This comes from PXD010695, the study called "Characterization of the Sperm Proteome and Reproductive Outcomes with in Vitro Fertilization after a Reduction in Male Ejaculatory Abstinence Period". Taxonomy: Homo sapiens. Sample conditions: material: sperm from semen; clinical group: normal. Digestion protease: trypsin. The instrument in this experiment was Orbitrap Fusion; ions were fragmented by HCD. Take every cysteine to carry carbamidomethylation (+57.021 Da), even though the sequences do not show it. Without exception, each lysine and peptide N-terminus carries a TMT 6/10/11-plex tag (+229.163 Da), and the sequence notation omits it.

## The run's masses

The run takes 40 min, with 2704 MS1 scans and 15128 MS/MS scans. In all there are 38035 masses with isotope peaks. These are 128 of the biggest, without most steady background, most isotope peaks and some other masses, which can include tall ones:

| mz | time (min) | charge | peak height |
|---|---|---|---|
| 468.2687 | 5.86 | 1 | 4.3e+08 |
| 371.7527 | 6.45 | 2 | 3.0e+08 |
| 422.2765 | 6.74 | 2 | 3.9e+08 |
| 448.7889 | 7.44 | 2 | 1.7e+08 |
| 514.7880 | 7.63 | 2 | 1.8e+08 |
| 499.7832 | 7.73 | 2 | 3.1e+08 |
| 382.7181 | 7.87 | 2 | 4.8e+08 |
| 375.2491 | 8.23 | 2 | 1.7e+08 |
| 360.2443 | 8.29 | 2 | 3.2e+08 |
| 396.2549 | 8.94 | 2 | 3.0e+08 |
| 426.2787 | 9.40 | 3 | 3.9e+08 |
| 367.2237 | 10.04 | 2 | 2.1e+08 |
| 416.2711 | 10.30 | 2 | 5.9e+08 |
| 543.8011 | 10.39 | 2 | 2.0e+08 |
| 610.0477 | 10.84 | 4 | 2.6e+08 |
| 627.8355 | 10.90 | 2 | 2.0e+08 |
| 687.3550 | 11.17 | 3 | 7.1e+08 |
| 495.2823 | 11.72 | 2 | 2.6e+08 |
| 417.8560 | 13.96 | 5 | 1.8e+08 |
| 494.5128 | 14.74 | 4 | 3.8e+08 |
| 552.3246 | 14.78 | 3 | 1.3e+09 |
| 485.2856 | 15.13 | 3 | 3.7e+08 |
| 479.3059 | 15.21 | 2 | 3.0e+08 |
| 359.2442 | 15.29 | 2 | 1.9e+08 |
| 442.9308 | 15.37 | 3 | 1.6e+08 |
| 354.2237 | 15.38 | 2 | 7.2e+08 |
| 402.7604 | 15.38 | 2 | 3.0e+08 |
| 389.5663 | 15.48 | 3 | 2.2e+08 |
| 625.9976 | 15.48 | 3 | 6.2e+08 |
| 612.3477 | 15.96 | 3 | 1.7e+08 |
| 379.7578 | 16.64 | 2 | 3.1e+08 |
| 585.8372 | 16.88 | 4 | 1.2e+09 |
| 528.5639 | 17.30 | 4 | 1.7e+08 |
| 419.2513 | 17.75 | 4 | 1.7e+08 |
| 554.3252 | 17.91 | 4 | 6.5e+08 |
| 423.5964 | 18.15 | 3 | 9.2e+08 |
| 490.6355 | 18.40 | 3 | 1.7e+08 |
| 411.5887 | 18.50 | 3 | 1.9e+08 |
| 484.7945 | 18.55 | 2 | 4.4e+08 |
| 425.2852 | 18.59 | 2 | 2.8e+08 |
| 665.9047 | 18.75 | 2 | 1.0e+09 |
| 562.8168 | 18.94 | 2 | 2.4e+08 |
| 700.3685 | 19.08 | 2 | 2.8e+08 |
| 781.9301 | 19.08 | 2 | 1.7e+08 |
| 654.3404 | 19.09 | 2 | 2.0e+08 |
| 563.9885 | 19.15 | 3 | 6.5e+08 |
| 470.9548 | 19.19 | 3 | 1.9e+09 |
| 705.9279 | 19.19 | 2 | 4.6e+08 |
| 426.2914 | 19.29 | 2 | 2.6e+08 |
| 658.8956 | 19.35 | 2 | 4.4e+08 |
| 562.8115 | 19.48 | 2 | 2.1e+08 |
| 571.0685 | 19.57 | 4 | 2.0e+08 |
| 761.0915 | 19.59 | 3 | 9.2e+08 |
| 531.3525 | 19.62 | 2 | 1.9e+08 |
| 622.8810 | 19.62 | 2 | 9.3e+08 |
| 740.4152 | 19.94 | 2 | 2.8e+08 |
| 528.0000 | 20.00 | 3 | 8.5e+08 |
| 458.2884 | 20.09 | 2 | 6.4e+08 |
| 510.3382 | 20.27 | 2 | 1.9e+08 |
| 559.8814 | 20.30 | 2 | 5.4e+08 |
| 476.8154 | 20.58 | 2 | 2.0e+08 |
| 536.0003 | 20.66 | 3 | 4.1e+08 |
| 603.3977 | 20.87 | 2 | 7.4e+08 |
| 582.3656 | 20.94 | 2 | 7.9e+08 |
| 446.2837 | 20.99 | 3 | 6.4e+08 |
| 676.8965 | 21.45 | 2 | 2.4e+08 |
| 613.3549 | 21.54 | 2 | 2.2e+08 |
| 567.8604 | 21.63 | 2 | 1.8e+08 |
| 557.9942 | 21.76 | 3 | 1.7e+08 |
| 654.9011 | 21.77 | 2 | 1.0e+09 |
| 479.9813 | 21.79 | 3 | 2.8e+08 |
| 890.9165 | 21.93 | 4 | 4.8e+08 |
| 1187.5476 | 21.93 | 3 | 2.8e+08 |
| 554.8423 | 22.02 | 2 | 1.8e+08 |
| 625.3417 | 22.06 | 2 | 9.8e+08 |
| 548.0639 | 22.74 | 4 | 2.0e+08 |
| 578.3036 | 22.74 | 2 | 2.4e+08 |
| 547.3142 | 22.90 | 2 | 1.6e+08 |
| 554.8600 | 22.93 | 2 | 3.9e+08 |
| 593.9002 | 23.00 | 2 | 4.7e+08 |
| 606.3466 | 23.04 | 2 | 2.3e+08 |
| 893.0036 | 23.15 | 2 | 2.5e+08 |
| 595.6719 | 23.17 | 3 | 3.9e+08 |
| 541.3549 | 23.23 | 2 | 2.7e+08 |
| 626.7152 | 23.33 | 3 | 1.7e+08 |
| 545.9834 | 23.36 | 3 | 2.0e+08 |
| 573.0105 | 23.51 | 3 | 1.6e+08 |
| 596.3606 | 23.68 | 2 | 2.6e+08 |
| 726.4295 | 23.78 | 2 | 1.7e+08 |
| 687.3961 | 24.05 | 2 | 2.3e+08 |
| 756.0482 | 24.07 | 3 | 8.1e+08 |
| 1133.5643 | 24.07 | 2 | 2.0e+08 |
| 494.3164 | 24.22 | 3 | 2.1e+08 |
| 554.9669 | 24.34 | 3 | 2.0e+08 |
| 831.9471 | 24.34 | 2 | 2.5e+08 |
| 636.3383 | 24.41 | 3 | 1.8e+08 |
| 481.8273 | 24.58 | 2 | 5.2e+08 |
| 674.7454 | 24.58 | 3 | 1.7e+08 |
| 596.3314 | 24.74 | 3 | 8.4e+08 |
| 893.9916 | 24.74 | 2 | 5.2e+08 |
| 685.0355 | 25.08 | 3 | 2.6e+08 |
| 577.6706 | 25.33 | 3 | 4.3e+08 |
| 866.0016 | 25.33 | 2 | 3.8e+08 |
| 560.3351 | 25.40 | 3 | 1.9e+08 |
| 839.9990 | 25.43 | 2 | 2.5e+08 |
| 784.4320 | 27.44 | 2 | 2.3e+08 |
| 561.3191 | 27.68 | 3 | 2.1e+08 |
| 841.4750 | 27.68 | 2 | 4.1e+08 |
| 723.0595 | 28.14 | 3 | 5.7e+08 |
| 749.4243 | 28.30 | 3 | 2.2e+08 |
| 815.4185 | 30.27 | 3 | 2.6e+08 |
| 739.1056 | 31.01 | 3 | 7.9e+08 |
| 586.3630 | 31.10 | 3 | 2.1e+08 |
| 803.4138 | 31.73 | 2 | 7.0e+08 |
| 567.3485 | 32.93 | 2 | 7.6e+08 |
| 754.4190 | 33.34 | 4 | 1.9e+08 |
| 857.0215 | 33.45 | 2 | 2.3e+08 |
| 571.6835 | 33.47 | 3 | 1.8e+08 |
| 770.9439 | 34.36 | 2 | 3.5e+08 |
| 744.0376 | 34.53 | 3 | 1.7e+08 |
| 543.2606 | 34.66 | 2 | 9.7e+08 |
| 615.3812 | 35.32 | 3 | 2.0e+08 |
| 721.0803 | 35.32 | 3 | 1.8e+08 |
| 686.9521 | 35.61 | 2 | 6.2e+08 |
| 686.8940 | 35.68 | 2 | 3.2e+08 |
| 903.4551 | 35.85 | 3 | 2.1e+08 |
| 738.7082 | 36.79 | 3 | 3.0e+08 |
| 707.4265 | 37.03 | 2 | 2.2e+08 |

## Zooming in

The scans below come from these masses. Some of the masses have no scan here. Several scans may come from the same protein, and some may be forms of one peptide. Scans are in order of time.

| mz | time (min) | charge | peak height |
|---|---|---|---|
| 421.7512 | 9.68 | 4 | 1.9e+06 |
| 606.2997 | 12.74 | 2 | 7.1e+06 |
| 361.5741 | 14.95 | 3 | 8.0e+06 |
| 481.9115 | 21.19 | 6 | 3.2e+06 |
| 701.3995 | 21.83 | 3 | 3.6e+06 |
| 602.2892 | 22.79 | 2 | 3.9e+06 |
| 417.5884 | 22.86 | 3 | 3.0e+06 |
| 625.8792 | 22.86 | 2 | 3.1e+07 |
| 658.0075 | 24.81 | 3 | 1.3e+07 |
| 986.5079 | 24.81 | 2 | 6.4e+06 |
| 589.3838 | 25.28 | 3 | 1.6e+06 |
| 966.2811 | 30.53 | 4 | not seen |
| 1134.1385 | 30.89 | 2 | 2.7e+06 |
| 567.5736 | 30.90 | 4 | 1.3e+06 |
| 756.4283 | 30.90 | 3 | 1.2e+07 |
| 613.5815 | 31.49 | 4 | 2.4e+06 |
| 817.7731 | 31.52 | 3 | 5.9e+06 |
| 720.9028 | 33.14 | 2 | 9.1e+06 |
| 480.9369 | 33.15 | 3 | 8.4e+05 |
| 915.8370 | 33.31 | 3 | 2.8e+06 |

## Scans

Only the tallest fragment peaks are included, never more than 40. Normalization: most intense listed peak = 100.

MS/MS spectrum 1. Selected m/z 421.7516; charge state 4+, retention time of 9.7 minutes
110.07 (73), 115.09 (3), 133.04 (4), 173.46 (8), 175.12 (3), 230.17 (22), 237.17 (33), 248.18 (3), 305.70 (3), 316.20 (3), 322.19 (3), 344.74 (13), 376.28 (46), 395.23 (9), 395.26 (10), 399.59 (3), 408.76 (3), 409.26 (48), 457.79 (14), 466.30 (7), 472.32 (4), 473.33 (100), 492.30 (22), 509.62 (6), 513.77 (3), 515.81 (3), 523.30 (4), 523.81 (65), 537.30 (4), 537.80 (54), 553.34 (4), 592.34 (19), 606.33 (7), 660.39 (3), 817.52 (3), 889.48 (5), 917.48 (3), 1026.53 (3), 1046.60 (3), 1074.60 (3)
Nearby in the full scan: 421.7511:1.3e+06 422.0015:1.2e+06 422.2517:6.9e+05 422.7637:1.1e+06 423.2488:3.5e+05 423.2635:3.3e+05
Fragment ions:
376.28	y1
473.33	y2
237.17	y2 2+
305.70	y3 2+
344.74	b2 2+
817.52	b3
409.26	b3 2+
457.79	b4 2+
1074.60	b5
537.80	b5 2+
606.33	b6 2+
110.07	immonium H
133.04	immonium C(cam)
230.17	cleaved tag
Rank 1: TKEPCHPK (very high)

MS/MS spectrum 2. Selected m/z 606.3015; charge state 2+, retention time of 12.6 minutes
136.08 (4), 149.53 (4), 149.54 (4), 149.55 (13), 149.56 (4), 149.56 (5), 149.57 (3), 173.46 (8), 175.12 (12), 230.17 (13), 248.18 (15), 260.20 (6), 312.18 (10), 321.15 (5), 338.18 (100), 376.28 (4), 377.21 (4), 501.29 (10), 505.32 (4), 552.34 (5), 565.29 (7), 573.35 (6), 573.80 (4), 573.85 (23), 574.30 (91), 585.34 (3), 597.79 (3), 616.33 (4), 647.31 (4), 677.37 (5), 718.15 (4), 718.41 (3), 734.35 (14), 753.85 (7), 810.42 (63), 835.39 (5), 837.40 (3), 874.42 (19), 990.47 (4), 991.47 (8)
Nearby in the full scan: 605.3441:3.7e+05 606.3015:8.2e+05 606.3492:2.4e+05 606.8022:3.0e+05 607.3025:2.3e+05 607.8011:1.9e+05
Fragment ions:
175.12	y1
338.18	y2
647.31	y5
734.35	y6
835.39	y7
377.21	b1
565.29	b3
874.42	b6
321.15	y2-NH3
501.29	b3-CH4SO
810.42	b6-CH4SO
574.30	precursor-CH4SO 2+
136.08	immonium Y
230.17	cleaved tag
Rank 1: M[+15.9949]TSPPDYR (very high)

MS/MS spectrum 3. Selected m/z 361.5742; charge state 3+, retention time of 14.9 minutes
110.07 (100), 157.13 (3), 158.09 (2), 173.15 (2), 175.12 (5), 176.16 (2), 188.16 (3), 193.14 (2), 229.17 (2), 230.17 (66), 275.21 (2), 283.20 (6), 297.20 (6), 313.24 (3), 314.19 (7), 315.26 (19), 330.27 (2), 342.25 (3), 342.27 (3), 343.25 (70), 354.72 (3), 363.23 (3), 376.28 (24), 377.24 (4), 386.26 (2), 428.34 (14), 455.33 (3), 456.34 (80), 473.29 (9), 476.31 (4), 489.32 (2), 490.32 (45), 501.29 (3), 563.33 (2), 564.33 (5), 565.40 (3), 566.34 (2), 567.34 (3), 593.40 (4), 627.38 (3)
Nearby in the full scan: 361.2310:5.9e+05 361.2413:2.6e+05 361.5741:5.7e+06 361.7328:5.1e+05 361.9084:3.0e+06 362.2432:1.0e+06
Fragment ions: -
Rank 1: no reliable match

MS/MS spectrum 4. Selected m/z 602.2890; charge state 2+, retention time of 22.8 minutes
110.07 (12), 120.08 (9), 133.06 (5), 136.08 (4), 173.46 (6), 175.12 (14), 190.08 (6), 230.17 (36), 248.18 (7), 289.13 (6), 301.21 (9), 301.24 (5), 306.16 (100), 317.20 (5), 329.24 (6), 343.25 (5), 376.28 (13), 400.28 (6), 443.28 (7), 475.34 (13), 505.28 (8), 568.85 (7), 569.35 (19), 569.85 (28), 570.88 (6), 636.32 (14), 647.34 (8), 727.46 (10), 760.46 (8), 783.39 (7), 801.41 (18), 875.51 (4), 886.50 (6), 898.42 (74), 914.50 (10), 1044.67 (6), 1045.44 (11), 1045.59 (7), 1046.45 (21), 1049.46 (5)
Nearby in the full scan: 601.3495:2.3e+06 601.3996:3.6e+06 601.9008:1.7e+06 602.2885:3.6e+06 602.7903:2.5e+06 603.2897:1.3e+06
Fragment ions:
175.12	y1
306.16	y2
317.20	b1
505.28	b3
636.32	b4
783.39	b5
898.42	b6
289.13	y2-NH3
120.08	immonium F
230.17	cleaved tag
Rank 1: STSMFDMR (very high)

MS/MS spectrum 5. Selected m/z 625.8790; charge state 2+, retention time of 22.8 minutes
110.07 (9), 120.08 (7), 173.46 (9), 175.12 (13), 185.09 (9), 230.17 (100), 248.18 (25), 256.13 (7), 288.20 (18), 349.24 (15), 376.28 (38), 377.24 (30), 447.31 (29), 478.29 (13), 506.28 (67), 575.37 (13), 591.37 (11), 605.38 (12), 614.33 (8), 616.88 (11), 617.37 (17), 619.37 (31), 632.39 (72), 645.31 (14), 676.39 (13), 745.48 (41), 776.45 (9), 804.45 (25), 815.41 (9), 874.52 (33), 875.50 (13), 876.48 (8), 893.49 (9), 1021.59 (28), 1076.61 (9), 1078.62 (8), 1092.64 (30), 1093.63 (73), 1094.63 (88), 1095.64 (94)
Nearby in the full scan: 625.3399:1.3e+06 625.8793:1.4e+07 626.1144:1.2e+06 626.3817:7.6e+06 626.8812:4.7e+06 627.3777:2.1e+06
Fragment ions:
376.28	y1
447.31	y2
575.37	y3
632.39	y4
745.48	y5
874.52	y6
377.24	b1
506.28	b2
619.37	b3
676.39	b4
804.45	b5
349.24	a1
478.29	a2
591.37	a3
776.45	a5
616.88	precursor-H2O 2+
617.37	precursor-NH3 2+
120.08	immonium F
230.17	cleaved tag
Rank 1: FEIGQAK (very high)

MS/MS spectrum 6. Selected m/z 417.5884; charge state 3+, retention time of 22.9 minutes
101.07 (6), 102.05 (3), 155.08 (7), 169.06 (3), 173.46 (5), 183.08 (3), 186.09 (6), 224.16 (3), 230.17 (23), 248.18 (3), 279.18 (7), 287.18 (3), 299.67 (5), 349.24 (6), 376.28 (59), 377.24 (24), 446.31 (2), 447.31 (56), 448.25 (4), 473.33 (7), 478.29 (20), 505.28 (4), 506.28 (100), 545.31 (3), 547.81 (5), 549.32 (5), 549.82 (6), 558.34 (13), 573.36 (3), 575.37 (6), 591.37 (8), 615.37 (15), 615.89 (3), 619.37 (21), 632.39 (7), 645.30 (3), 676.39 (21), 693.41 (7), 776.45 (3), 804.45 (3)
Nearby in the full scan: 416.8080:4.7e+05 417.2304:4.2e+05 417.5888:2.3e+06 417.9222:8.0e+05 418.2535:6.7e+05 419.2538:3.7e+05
Same neutral mass as scan 5, in a different charge state and at about the same time. The peaks in common include that scan's b2, b3, b4, b5, y1, y2, y3 and y4.
Fragment ions:
376.28	y1
447.31	y2
224.16	y2 2+
575.37	y3
632.39	y4
377.24	b1
506.28	b2
619.37	b3
676.39	b4
804.45	b5
558.34	y3-NH3
615.37	y4-NH3
349.24	a1
478.29	a2
591.37	a3
776.45	a5
186.09	int. GQ
101.07	immonium Q
102.05	immonium E
230.17	cleaved tag
Rank 1: FEIGQAK (very high)

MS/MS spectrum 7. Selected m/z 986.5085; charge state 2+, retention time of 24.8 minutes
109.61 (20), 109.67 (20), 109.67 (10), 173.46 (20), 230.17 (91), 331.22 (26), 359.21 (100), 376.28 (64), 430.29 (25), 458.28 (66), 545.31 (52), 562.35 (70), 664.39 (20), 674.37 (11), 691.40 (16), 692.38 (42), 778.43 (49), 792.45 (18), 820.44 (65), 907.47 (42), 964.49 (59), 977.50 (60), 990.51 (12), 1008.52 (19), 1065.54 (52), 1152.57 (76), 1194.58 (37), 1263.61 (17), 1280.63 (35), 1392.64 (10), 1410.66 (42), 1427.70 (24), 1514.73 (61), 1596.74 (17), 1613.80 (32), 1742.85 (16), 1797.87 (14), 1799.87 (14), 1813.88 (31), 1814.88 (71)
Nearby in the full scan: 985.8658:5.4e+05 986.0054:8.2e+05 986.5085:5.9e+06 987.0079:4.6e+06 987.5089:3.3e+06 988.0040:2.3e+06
Fragment ions:
376.28	y1
562.35	y2
691.40	y3
778.43	y4
964.49	y6
1152.57	y8
1280.63	y9
1427.70	y10
1514.73	y11
1613.80	y12
359.21	b1
458.28	b2
545.31	b3
692.38	b4
820.44	b5
907.47	b6
1008.52	b7
1065.54	b8
1194.58	b9
1410.66	b11
1596.74	b12
674.37	b4-H2O
990.51	b7-H2O
1263.61	b10-H2O
1392.64	b11-H2O
331.22	a1
430.29	a2
664.39	a4
792.45	a5
977.50	precursor-H2O 2+
230.17	cleaved tag
Rank 1: EVSFQSTGESEWK (very high)

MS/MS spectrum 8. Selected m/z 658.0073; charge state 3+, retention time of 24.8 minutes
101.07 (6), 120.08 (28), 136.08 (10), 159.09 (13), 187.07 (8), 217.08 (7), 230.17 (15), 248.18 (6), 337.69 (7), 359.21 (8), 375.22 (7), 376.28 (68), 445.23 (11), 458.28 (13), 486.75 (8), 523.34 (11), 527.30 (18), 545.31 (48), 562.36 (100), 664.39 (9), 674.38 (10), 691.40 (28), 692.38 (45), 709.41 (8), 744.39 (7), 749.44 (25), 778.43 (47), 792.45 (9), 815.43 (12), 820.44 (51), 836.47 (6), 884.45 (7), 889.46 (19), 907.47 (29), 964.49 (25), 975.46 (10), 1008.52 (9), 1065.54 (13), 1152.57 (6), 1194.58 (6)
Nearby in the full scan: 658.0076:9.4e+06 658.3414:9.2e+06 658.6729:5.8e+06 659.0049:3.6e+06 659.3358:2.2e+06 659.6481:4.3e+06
The same neutral mass as scan 7, in a different charge state and at about the same time. The peaks in common include scan 7's b8, b9, y1, y2, y3, y4, y6 and y8.
Fragment ions:
376.28	y1
562.36	y2
691.40	y3
778.43	y4
964.49	y6
1152.57	y8
359.21	b1
458.28	b2
545.31	b3
692.38	b4
820.44	b5
907.47	b6
1008.52	b7
1065.54	b8
1194.58	b9
337.69	y3-NH3 2+
445.23	y5-H2O 2+
527.30	b3-H2O
674.38	b4-H2O
889.46	b6-H2O
664.39	a4
792.45	a5
187.07	int. GE
217.08	int. ES
101.07	immonium Q
120.08	immonium F
159.09	immonium W
230.17	cleaved tag
Rank 1: EVSFQSTGESEWK (very high)

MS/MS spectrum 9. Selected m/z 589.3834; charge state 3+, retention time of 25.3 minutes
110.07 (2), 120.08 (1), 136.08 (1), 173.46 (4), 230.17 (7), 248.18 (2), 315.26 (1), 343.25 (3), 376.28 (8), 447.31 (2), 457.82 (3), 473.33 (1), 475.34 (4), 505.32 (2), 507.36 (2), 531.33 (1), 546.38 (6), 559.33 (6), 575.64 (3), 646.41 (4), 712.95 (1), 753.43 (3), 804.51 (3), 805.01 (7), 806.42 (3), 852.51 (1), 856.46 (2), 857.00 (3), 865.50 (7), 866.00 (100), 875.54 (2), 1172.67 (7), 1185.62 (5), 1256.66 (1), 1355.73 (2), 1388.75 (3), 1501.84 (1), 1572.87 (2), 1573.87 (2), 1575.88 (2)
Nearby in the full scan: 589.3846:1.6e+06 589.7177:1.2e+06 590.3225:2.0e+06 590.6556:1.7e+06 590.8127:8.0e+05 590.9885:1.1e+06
Fragment ions:
376.28	y1
475.34	y2
753.43	y4
852.51	y5
343.25	b1
457.82	b4 2+
507.36	b5 2+
646.41	b7 2+
315.26	a1
136.08	immonium Y
230.17	cleaved tag
Rank 1: IKLTVYDVK (high)

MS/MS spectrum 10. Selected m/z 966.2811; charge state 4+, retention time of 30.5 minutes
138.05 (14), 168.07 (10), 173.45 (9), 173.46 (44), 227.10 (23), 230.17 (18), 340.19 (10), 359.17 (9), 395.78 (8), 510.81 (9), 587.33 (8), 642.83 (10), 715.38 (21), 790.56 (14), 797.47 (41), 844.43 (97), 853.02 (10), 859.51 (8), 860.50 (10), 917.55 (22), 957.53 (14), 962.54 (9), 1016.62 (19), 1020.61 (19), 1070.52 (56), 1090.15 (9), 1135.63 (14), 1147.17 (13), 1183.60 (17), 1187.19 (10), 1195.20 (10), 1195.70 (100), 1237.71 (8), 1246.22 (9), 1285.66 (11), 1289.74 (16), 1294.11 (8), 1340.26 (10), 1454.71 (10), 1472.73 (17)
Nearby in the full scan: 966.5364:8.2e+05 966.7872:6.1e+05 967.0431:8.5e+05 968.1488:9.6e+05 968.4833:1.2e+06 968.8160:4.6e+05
Fragment ions:
790.56	y3
395.78	y3 2+
1020.61	y5
510.81	y5 2+
1135.63	y6
853.02	y9 2+
917.55	y10 2+
1016.62	y12 2+
1090.15	y13 2+
1147.17	y14 2+
1195.70	y15 2+
797.47	y15 3+
1246.22	y16 2+
1289.74	y17 2+
1340.26	y18 2+
587.33	b3
715.38	b4
844.43	b5
1070.52	b7
1183.60	b8
1472.73	b11
1187.19	y15-NH3 2+
1237.71	y16-NH3 2+
1454.71	b11-H2O
227.10	int. EP
340.19	int. PEL
359.17	int. PNF
230.17	cleaved tag
Rank 1: VEEQEPELTSTPNFVVEVIKN[+0.9840]DDGKK (very high)

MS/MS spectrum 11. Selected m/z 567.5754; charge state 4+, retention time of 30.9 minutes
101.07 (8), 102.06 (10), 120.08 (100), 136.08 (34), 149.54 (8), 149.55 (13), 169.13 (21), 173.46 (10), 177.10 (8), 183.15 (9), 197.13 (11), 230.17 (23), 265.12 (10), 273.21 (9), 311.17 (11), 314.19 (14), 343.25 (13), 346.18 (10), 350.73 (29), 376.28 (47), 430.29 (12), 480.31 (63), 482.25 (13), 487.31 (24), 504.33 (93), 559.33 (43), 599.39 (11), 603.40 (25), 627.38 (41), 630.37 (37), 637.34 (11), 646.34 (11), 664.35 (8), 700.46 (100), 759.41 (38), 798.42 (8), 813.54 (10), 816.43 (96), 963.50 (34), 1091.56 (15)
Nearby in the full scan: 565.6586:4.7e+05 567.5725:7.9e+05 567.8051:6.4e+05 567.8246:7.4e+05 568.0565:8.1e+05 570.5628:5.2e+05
Fragment ions:
376.28	y1
504.33	y2
603.40	y3
700.46	y4
350.73	y4 2+
813.54	y5
430.29	b2
559.33	b3
630.37	b4
759.41	b5
816.43	b6
963.50	b7
1091.56	b8
487.31	y2-NH3
798.42	b6-H2O
169.13	int. PV-CO
197.13	int. PV
265.12	int. TY
101.07	immonium Q
102.06	immonium E
120.08	immonium F
136.08	immonium Y
230.17	cleaved tag
Rank 1: SLEAEGFQVTYLPVQK (very high)

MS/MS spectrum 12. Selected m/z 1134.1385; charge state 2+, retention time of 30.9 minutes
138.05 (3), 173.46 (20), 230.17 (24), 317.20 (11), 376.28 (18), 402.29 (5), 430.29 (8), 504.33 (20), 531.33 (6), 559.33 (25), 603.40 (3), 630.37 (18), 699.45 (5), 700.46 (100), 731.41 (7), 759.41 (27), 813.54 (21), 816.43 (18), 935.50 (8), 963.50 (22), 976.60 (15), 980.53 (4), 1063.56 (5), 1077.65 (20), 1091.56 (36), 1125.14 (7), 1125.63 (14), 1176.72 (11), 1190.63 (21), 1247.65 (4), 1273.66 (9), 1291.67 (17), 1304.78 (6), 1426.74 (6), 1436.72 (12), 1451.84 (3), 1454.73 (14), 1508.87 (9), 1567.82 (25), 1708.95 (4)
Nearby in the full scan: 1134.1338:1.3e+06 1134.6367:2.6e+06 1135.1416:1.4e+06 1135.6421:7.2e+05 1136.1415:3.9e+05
Same neutral mass as scan 11, in a different charge state and at about the same time. The peaks in common include scan 11's b6, b7, b8, y1, y2, y3, y4 and y5.
Fragment ions:
376.28	y1
504.33	y2
603.40	y3
700.46	y4
813.54	y5
976.60	y6
1077.65	y7
1176.72	y8
1304.78	y9
1451.84	y10
1508.87	y11
1708.95	y13
317.20	b1
430.29	b2
559.33	b3
630.37	b4
759.41	b5
816.43	b6
963.50	b7
1091.56	b8
1190.63	b9
1291.67	b10
1454.73	b11
1567.82	b12
1273.66	b10-H2O
1436.72	b11-H2O
402.29	a2
531.33	a3
731.41	a5
935.50	a7
1063.56	a8
1426.74	a11
1125.14	precursor-H2O 2+
1125.63	precursor-NH3 2+
230.17	cleaved tag
Rank 1: SLEAEGFQVTYLPVQK (very high)

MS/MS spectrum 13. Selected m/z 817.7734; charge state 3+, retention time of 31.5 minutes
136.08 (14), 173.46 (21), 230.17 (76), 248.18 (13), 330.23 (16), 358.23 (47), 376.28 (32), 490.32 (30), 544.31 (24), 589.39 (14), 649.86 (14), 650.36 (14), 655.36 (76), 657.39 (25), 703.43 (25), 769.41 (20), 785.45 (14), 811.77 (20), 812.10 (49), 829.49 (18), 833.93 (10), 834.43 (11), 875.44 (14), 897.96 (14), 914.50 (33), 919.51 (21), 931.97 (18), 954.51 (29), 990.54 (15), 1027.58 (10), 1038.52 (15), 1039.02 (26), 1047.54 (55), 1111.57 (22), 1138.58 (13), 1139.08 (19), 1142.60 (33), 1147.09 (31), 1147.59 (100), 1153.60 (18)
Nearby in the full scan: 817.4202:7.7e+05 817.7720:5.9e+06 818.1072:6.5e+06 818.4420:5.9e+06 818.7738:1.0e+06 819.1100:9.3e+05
Fragment ions:
376.28	y1
490.32	y2
589.39	y3
703.43	y4
919.51	y6
990.54	y7
1153.60	y8
655.36	y9 2+
769.41	y11 2+
833.93	y12 2+
897.96	y13 2+
954.51	y14 2+
1047.54	y15 2+
358.23	b1
544.31	b2
657.39	b3
785.45	b4
914.50	b5
1027.58	b6
1142.60	b7
649.86	b8 2+
931.97	b13 2+
1038.52	b15 2+
1039.02	y15-NH3 2+
330.23	a1
811.77	precursor-H2O 3+
812.10	precursor-NH3 3+
136.08	immonium Y
230.17	cleaved tag
650.36	b8 2+ 13C
834.43	y12 2+ 13C
Rank 1: QWLQEIDRYASENVNK (very high)

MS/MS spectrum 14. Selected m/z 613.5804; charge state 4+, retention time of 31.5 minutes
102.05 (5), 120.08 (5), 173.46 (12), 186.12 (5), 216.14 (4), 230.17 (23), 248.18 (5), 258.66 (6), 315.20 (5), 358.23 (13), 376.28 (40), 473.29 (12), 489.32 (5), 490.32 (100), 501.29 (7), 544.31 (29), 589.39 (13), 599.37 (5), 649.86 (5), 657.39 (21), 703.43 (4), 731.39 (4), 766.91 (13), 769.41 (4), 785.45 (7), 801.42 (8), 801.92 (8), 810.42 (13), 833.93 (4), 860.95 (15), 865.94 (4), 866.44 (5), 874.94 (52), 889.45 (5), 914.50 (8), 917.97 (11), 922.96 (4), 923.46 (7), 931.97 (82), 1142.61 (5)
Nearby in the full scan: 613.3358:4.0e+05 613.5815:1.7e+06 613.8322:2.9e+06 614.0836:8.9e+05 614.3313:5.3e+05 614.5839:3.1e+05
The same neutral mass as scan 13, in a different charge state and at about the same time. Shared peaks include that scan's b8 2+, b13 2+, y1, y2, y3, y4, y11 2+ and y12 2+.
Fragment ions:
376.28	y1
490.32	y2
589.39	y3
703.43	y4
769.41	y11 2+
833.93	y12 2+
358.23	b1
544.31	b2
657.39	b3
785.45	b4
914.50	b5
1142.61	b7
649.86	b8 2+
731.39	b9 2+
766.91	b10 2+
810.42	b11 2+
874.94	b12 2+
931.97	b13 2+
473.29	y2-NH3
889.45	y13-NH3 2+
801.42	b11-H2O 2+
865.94	b12-H2O 2+
866.44	b12-NH3 2+
922.96	b13-H2O 2+
923.46	b13-NH3 2+
102.05	immonium E
230.17	cleaved tag
801.92	b11-H2O 2+ 13C
Rank 1: QWLQEIDRYASENVNK (very high)

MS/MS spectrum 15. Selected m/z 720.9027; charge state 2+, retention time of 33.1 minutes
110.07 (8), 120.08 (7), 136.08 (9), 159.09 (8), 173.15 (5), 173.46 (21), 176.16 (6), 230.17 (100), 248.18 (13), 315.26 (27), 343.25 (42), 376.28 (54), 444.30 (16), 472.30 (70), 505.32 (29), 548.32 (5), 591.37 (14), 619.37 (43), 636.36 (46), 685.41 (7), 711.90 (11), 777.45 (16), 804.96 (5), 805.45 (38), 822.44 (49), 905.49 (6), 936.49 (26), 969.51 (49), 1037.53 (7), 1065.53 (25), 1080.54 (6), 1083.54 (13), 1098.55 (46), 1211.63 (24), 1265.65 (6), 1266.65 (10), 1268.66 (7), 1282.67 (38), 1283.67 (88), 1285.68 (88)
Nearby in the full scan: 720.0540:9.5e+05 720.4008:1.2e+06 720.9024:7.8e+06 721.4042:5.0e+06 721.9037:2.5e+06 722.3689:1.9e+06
Fragment ions:
376.28	y1
505.32	y2
636.36	y3
822.44	y4
969.51	y5
1098.55	y6
343.25	b1
472.30	b2
619.37	b3
805.45	b4
936.49	b5
1065.53	b6
1080.54	y6-H2O
315.26	a1
444.30	a2
591.37	a3
777.45	a4
1037.53	a6
711.90	precursor-H2O 2+
120.08	immonium F
159.09	immonium W
230.17	cleaved tag
Rank 1: LEFWMEK (very high)

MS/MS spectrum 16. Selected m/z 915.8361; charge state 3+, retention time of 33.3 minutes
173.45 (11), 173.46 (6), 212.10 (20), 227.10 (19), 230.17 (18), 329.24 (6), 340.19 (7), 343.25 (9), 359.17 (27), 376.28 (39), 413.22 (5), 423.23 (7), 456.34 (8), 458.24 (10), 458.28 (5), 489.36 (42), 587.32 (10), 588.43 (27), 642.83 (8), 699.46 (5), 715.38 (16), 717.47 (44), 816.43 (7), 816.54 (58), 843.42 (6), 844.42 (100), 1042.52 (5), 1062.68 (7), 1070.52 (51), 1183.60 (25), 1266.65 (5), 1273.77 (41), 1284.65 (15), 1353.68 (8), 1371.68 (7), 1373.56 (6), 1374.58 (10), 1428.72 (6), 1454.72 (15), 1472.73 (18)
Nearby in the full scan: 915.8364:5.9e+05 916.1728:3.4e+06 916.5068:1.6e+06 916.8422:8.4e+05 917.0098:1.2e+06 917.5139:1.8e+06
Compared with scan 10, the neutral mass is about 1116.61 Da lighter. Recurring here: scan 10's b3, b4, b5, b7, b8 and b11.
Fragment ions:
376.28	y1
489.36	y2
588.43	y3
717.47	y4
816.54	y5
1062.68	y7
1273.77	y9
329.24	b1
458.28	b2
587.32	b3
715.38	b4
844.42	b5
1070.52	b7
1183.60	b8
1284.65	b9
1371.68	b10
1472.73	b11
699.46	y4-H2O
1266.65	b9-H2O
1353.68	b10-H2O
1454.72	b11-H2O
816.43	a5
1042.52	a7
212.10	int. PN
227.10	int. EP
340.19	int. PEL
359.17	int. PNF
458.24	int. PNFV
230.17	cleaved tag
Rank 1: VEEQEPELTSTPNFVVEVIK (very high)

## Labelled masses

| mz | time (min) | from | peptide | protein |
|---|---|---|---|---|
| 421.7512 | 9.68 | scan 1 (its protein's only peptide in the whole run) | TKEPCHPK | SPRR1A (or a close relative) (rests on one peptide) |
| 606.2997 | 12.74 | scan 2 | M[+15.9949]TSPPDYR | TKTL1 |
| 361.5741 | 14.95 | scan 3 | not assigned | - |
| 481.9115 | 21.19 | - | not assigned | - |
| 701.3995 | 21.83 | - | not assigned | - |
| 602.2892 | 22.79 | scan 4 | STSMFDMR | LIMCH1 |
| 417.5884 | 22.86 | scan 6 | FEIGQAK | TKTL1 (or a close relative) |
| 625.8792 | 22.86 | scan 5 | FEIGQAK | TKTL1 (or a close relative) |
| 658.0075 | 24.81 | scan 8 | EVSFQSTGESEWK | C1QBP |
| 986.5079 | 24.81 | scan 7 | EVSFQSTGESEWK | C1QBP |
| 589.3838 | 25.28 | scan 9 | IKLTVYDVK | INPP4B |
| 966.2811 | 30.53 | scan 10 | VEEQEPELTSTPNFVVEVIKN[+0.9840]DDGKK | C1QBP |
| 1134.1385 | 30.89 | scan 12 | SLEAEGFQVTYLPVQK | NFS1 |
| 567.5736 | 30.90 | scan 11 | SLEAEGFQVTYLPVQK | NFS1 |
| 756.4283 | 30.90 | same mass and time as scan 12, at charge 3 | SLEAEGFQVTYLPVQK | NFS1 |
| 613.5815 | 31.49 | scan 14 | QWLQEIDRYASENVNK | RAB1A (or a close relative) |
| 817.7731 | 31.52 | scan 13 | QWLQEIDRYASENVNK | RAB1A (or a close relative) |
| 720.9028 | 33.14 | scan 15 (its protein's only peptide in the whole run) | LEFWMEK | IQCG (rests on one peptide) |
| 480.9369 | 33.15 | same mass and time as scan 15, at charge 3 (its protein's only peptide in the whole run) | LEFWMEK | IQCG (rests on one peptide) |
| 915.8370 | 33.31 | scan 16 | VEEQEPELTSTPNFVVEVIK | C1QBP |

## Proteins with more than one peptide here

- Scans 2, 5 and 6: 2 peptides of Transketolase-like protein 1 (TKTL1, P51854). These scans cover residues 277-284 and 461-467 of its 596 residues. 1 of the peptides could also come from a close relative.
- Scans 7, 8, 10 and 16: 3 peptides of Complement component 1 Q subcomponent-binding protein, mitochondrial (C1QBP, Q07021). These scans cover residues 155-180 and 208-220 of its 282 residues.